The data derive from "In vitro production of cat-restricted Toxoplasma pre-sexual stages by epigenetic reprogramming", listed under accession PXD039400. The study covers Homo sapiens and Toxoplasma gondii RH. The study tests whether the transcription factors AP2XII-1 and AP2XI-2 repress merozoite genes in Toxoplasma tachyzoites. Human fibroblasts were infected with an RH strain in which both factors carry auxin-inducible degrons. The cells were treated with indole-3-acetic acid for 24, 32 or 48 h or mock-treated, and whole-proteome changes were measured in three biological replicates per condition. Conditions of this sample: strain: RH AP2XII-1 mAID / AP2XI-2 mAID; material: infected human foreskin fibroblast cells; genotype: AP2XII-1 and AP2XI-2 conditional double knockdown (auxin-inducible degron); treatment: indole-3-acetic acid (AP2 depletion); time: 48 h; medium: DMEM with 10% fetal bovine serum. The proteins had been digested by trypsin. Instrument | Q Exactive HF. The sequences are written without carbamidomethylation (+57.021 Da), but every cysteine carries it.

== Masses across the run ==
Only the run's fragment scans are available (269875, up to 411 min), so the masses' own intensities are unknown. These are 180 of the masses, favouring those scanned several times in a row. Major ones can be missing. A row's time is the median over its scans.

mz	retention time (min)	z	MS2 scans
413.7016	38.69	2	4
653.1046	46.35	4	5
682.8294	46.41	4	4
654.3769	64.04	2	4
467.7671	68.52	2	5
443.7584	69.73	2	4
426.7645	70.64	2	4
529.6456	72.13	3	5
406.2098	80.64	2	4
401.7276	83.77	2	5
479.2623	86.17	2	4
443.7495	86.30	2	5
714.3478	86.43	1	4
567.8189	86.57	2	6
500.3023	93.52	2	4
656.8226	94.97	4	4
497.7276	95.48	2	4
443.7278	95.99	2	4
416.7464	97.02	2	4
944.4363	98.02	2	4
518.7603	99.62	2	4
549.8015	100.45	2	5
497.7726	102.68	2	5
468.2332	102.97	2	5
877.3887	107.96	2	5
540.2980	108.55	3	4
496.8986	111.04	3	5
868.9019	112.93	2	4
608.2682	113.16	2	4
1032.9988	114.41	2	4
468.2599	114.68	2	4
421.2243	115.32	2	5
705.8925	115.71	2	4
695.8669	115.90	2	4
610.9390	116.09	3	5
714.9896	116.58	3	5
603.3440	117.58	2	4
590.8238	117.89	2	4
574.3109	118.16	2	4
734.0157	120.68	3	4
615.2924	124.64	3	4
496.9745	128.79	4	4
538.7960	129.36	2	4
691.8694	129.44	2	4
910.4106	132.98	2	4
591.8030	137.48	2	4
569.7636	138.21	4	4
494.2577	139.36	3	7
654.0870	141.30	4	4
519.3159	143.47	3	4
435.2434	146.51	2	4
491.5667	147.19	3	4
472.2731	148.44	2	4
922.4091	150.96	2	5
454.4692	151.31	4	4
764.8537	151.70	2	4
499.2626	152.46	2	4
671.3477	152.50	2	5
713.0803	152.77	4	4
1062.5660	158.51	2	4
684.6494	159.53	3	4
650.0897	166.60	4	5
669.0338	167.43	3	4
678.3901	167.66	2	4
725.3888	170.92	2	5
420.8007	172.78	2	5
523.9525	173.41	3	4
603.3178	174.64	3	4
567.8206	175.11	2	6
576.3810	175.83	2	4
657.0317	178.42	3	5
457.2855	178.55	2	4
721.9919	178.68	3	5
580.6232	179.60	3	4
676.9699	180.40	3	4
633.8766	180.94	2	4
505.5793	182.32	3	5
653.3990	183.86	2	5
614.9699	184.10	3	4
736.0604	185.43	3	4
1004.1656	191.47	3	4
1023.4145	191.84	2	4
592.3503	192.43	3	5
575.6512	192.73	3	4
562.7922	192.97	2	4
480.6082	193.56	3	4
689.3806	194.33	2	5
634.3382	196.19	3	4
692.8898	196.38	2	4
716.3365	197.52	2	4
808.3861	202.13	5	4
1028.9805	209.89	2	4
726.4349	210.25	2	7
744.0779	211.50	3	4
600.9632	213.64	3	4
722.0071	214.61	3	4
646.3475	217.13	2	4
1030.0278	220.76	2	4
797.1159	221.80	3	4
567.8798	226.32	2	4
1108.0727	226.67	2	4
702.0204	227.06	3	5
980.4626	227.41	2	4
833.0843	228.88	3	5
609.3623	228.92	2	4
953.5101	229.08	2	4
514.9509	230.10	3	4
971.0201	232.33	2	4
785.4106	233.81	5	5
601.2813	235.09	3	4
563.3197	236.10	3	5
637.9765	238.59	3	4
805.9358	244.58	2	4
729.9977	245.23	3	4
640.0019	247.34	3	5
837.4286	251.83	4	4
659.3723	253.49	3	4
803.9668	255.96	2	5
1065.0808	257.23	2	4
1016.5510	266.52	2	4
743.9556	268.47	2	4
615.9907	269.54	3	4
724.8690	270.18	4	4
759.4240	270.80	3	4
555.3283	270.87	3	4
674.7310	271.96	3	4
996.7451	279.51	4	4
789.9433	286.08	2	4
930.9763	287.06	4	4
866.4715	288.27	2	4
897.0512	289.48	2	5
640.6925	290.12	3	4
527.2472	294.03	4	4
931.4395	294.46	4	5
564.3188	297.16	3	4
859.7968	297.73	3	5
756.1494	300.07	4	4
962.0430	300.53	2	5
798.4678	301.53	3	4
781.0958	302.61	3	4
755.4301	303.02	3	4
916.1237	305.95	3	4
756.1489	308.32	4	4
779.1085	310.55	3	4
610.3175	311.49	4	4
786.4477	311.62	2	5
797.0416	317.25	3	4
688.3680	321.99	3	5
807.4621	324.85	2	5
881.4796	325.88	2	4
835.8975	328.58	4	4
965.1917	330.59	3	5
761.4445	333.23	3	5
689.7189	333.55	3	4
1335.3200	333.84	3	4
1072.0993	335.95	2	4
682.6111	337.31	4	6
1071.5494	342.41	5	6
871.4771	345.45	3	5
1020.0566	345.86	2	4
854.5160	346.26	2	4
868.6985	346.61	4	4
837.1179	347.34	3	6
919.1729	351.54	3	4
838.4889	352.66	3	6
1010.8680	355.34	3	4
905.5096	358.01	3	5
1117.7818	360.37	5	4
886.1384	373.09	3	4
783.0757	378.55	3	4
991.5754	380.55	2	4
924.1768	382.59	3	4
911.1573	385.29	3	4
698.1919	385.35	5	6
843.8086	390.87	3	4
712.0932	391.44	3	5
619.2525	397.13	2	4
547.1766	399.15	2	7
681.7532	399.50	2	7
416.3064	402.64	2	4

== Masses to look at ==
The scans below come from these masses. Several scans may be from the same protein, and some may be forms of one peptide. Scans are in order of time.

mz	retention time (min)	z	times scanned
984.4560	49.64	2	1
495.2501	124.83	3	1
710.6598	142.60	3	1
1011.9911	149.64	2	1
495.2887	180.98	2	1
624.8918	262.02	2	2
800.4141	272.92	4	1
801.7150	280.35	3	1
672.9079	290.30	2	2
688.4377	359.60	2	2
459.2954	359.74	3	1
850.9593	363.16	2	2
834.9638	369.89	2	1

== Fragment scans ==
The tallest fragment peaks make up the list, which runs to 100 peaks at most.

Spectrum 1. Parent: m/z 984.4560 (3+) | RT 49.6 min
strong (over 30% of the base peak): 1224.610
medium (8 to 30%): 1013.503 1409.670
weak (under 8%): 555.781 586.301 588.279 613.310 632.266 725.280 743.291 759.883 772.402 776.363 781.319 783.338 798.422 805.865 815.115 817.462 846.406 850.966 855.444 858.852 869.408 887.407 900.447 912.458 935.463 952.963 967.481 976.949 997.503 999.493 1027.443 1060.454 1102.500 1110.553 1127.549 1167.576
Suggested sequence: unknown

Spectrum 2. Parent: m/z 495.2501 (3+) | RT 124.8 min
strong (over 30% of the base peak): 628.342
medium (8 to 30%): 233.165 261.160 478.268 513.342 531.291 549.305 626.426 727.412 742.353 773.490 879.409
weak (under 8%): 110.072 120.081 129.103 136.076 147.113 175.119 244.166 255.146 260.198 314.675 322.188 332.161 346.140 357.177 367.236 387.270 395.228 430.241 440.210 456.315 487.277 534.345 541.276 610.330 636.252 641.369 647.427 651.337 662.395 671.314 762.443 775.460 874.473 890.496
Suggested sequence: FLASSVHAFSDFR - 99%
Matched peaks:
- a_2, 233.17
- b_2, 261.16
- y_6, 742.35
- y_7, 879.41
- Imm-F, 120.08
- y_2, 322.19
- y_5, 671.31
- y_1, 175.12
- y_7 2+, 440.21
- Imm-H, 110.07

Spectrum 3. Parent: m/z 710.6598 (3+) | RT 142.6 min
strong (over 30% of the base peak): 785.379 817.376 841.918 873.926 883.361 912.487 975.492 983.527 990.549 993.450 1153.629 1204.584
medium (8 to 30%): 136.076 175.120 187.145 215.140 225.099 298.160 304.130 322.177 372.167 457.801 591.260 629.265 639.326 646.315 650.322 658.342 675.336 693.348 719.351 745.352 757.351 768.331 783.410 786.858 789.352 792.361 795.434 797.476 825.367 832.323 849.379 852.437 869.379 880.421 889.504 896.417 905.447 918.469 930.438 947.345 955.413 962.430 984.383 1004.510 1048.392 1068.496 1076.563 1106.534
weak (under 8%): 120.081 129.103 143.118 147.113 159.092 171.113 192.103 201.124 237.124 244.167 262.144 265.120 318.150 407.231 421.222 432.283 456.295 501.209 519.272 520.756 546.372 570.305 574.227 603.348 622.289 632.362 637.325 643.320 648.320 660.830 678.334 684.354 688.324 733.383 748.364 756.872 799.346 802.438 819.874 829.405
Suggested sequence: no peptide assigned

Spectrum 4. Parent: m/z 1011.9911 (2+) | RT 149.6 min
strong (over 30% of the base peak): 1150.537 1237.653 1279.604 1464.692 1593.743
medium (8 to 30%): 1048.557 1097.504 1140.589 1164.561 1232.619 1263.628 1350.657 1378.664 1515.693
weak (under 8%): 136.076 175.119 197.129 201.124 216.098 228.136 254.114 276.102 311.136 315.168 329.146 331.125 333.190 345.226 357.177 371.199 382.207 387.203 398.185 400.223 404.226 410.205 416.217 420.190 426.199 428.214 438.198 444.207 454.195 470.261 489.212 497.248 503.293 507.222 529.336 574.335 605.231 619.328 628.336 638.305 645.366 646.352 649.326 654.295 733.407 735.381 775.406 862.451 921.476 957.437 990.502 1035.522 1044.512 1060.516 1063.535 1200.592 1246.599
Suggested sequence: EAAGVSQVDENFEAAVASAR as its M+2 isotope - 99%
Matched peaks:
- y_12, 1279.60
- y_15, 1593.74
- y_13, 1378.66
- y_11, 1164.56
- y_7, 645.37
- y_9, 921.48
- y_10, 1035.52
- y_6, 574.34
- y_1, 175.12
- y_5, 503.29
- y_4, 404.23
- b_4-H2O, 311.14
- b_5-H2O, 410.21
- y_7-NH3, 628.34
- b_4, 329.15
- y_4-NH3, 387.20
- b_3-H2O, 254.11
- b_5, 428.21
- internal-VSQ, 315.17
- y_3, 333.19
- internal-AGV, 228.14

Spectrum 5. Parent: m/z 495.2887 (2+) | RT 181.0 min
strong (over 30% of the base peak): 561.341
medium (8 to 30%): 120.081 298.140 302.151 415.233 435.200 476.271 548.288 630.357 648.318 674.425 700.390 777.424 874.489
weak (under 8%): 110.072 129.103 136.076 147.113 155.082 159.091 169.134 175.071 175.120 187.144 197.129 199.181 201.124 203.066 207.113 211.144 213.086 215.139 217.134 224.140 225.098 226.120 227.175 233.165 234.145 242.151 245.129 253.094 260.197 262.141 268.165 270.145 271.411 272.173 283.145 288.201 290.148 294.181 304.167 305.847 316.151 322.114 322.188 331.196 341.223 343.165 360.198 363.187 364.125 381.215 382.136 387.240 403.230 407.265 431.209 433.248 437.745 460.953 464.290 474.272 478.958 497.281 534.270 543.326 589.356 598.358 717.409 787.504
Suggested sequence: DSLIPGFLK - 99%
Matched peaks:
- y_5, 561.34
- y_6, 674.43
- internal-PGF, 302.15
- b_3-H2O, 298.14
- internal-IPGF, 415.23
- Imm-F, 120.08
- y_7, 787.50
- b_3, 316.15
- y_4, 464.29
- y_1, 147.11
- y_1-H2O, 129.10
- y_2, 260.20
- a_2, 175.07
- b_2, 203.07
- y_3, 407.27
- internal-IPG, 268.17

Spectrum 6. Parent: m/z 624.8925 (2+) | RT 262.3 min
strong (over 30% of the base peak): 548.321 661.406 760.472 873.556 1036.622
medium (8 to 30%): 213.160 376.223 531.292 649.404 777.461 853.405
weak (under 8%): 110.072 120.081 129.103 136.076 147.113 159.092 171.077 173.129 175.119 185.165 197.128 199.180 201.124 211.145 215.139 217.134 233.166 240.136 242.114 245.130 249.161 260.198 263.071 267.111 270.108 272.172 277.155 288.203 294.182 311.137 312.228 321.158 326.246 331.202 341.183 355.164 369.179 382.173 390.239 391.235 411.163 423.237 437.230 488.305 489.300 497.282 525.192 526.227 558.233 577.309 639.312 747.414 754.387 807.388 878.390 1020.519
Suggested sequence: VLYLVLPLYR - 99%
Matched peaks:
- y_8, 1036.62
- y_6, 760.47
- y_7, 873.56
- y_5, 661.41
- y_4, 548.32
- y_4-NH3, 531.29
- b_3, 376.22
- b_2, 213.16
- a_2, 185.17
- internal-LY, 277.16
- internal-LY-CO, 249.16
- y_1, 175.12
- Imm-Y, 136.08
- internal-LYL, 390.24
- y_5 2+, 331.20
- y_2-NH3, 321.16
- internal-LP, 211.15
- internal-LVL, 326.25

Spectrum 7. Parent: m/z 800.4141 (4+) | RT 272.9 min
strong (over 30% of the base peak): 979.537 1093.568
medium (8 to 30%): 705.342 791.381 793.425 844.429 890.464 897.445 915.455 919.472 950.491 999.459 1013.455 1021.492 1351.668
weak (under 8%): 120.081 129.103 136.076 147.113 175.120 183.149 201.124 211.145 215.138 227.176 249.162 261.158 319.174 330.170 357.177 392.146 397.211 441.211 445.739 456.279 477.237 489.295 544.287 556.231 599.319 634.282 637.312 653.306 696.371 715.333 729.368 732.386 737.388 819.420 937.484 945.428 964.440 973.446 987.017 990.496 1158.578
Suggested sequence: DLKEDNFLVSPEGHIVVSDLATLDITDNK as its M+1 isotope - 90%
Matched peaks:
- b_16 2+, 897.45
- y_6, 705.34
- b_14 2+, 791.38
- y_8, 919.47
- y_9, 990.50
- Imm-F, 120.08
- y_4, 477.24
- b_6, 715.33
- a_2, 201.12
- y_2, 261.16
- y_1-H2O, 129.10
- y_1, 147.11

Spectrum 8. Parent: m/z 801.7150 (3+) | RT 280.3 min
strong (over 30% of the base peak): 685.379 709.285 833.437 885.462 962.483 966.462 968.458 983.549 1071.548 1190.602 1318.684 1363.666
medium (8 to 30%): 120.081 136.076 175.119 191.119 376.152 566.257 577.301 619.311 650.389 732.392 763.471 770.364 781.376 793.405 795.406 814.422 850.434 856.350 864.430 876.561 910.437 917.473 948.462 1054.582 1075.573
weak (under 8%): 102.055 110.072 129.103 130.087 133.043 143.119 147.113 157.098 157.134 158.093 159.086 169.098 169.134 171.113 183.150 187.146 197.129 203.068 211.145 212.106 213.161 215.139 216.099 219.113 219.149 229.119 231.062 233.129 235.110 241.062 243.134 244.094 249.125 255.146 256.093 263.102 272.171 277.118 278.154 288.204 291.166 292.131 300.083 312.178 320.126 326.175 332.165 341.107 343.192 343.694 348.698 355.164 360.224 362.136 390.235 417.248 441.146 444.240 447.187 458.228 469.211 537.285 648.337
Suggested sequence: AIPYDAFDFYESVAEPYIHR - 90%
Matched peaks:
- y_5, 685.38
- y_7, 885.46
- y_11, 1363.67
- internal-PYDAFD, 709.29
- y_6, 814.42
- Imm-F, 120.08
- internal-PYD, 376.15
- y_1, 175.12
- Imm-Y, 136.08
- internal-PYDA, 447.19
- y_2, 312.18
- a_2, 157.13
- y_5 2+, 343.19
- Imm-H, 110.07
- Imm-E, 102.06
- y_1-NH3, 158.09

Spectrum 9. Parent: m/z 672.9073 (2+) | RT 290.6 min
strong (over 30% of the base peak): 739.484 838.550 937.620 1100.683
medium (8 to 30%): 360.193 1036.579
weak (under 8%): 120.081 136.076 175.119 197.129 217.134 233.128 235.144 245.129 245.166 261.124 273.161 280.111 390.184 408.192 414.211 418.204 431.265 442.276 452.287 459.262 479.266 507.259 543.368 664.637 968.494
Suggested sequence: FPYVVPVLAALR - 99%
Matched peaks:
- y_7, 739.48
- y_10, 1100.68
- y_8, 838.55
- y_9, 937.62
- internal-PYV, 360.19
- b_3, 408.19
- internal-PY, 261.12
- Imm-F, 120.08
- b_2, 245.13
- b_4, 507.26
- a_4, 479.27
- internal-PYVV, 459.26
- Imm-Y, 136.08
- y_5, 543.37
- internal-PY-CO, 233.13
- a_2, 217.13
- y_1, 175.12
- b_3-H2O, 390.18
- internal-PVLAA, 452.29
- internal-VP, 197.13

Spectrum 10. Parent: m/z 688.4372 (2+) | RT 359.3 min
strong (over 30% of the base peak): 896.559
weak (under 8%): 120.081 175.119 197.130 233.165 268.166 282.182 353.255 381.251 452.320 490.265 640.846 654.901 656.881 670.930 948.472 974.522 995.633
Suggested sequence: VPALVPAVLDLLR - 90%
Matched peaks:
- y_8, 896.56
- y_9, 995.63
- b_4, 381.25
- a_4, 353.26
- internal-PAL, 282.18
- b_3, 268.17
- y_1, 175.12
- b_2, 197.13

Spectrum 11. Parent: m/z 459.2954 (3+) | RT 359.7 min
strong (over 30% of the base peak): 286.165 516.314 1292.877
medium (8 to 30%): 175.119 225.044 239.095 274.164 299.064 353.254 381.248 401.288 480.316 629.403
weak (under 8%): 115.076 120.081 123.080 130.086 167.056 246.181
Suggested sequence: VPALVPAVLDLLR - 99%
Matched peaks:
- y_4, 516.31
- y_5, 629.40
- b_5, 480.32
- y_3, 401.29
- b_4, 381.25
- a_4, 353.25
- y_1, 175.12

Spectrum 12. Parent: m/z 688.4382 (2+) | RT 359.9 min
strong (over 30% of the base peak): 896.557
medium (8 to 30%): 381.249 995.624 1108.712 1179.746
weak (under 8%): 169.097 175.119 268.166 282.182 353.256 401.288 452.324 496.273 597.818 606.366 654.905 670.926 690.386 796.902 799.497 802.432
The same precursor as scan 10. Shared peaks include that scan's b_3, b_4, y_1, y_8 and y_9.
Suggested sequence: VPALVPAVLDLLR - 99%
Matched peaks:
- y_8, 896.56
- y_11, 1179.75
- y_10, 1108.71
- y_9, 995.62
- b_4, 381.25
- a_4, 353.26
- internal-PAL, 282.18
- b_3, 268.17
- y_7, 799.50
- y_3, 401.29
- internal-PAVLD, 496.27
- internal-PA, 169.10
- y_1, 175.12

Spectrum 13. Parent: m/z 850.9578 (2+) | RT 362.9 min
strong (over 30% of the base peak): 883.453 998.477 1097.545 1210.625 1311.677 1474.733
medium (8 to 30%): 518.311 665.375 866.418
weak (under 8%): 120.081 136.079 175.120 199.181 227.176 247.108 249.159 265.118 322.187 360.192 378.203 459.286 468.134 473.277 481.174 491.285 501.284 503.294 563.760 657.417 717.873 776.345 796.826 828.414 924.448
Suggested sequence: ILYTLVDW[Dioxidation]FPVFR - 90%
Matched peaks:
- y_8, 1097.55
- y_7, 998.48
- y_9, 1210.63
- y_11, 1474.73
- y_10, 1311.68
- y_6, 883.45
- y_6-NH3, 866.42
- y_4, 518.31
- y_5, 665.38
- internal-LYT-H2O, 360.19
- b_2, 227.18
- a_2, 199.18
- y_4-NH3, 501.28
- b_4-H2O, 473.28
- internal-LYT, 378.20
- b_4, 491.29
- Imm-F, 120.08
- y_1, 175.12
- internal-YT, 265.12
- internal-YT-H2O, 247.11
- internal-DW[Dioxidation]F, 481.17
- y_2, 322.19

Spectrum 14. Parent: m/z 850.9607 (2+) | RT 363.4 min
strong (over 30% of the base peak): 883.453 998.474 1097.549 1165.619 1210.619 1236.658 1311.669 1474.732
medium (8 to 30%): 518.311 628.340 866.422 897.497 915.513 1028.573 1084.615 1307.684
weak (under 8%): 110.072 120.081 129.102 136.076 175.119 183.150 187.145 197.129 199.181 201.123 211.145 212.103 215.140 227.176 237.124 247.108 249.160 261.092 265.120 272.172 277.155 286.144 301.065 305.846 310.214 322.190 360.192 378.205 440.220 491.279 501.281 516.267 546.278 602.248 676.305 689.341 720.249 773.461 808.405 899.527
The same precursor as scan 13. The peaks in common include that scan's y_2, y_4, y_6, y_7, y_8, y_9, y_10 and y_11.
Suggested sequence: ILYTLVDW[Dioxidation]FPVFR - 90%
Matched peaks:
- y_8, 1097.55
- y_7, 998.47
- y_9, 1210.62
- y_11, 1474.73
- y_10, 1311.67
- y_6, 883.45
- y_6-NH3, 866.42
- y_4, 518.31
- internal-LYT-H2O, 360.19
- b_2, 227.18
- Imm-Y, 136.08
- a_2, 199.18
- y_1, 175.12
- Imm-F, 120.08
- internal-LY-CO, 249.16
- y_4-NH3, 501.28
- b_4, 491.28
- internal-LYT, 378.21
- internal-LY, 277.16
- internal-YT, 265.12
- y_2, 322.19
- internal-YT-H2O, 247.11
- internal-YT-CO, 237.12
- internal-TL-CO, 187.15
- internal-PV, 197.13
- internal-TL, 215.14

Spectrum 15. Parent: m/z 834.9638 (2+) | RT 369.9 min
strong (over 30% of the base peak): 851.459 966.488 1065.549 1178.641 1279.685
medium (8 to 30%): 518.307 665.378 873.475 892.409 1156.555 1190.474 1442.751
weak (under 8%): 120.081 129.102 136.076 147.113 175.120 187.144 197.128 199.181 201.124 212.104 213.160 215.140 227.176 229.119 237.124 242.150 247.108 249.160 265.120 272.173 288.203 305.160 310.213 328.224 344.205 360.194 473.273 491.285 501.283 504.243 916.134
Relative to scan 13, the neutral mass is about 31.99 Da lighter. Shared peaks include that scan's b_2, b_4, y_1, y_4 and y_5. Shifted by that mass: that scan's y_6 to 851.46, y_7 to 966.49, y_8 to 1065.55, y_9 to 1178.64, y_10 to 1279.69.
Suggested sequence: ILYTLVDWFPVFR - 99%
Matched peaks:
- y_8, 1065.55
- y_6, 851.46
- y_7, 966.49
- y_10, 1279.69
- y_9, 1178.64
- y_11, 1442.75
- y_4, 518.31
- y_5, 665.38
- b_2, 227.18
- y_4-NH3, 501.28
- a_2, 199.18
- b_4-H2O, 473.27
- b_4, 491.29
- Imm-Y, 136.08
- y_1, 175.12
- internal-YT-H2O, 247.11
- Imm-F, 120.08
- internal-TL, 215.14
- internal-PV, 197.13
- internal-YT-CO, 237.12
- y_2-NH3, 305.16
- internal-YT, 265.12
- internal-TL-CO, 187.14
- internal-LV, 213.16

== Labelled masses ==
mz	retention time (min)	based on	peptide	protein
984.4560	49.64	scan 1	unassigned	-
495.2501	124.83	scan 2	FLASSVHAFSDFR	Uncharacterized protein (V4ZDF1)
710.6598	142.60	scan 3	unassigned	-
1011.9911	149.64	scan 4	EAAGVSQVDENFEAAVASAR as its M+2 isotope	Uncharacterized protein (V4ZDF1)
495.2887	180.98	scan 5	DSLIPGFLK	ROP34
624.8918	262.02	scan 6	VLYLVLPLYR	ROP34
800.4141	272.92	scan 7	DLKEDNFLVSPEGHIVVSDLATLDITDNK as its M+1 isotope	ROP34
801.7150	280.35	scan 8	AIPYDAFDFYESVAEPYIHR	ROP34
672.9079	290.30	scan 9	FPYVVPVLAALR	ROP34
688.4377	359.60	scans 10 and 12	VPALVPAVLDLLR	Uncharacterized protein (V4ZDF1)
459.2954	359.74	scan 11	VPALVPAVLDLLR	Uncharacterized protein (V4ZDF1)
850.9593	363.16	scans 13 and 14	ILYTLVDW[Dioxidation]FPVFR	TMEM43
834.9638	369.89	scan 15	ILYTLVDWFPVFR	TMEM43

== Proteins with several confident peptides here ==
- Scans 2, 4, 10, 11 and 12: 3 peptides of Uncharacterized protein (BN1205_041310, V4ZDF1, Toxoplasma gondii). These scans cover residues 631-650, 995-1007 and 1009-1021 of its 1485 residues.
- Scans 5, 6, 7, 8 and 9: 5 peptides of Serine/threonine-protein kinase WNG2 (ROP34, A0A7J6K7I9, Toxoplasma gondii). These scans cover residues 112-120, 187-206, 214-225, 231-240 and 278-306 of its 553 residues.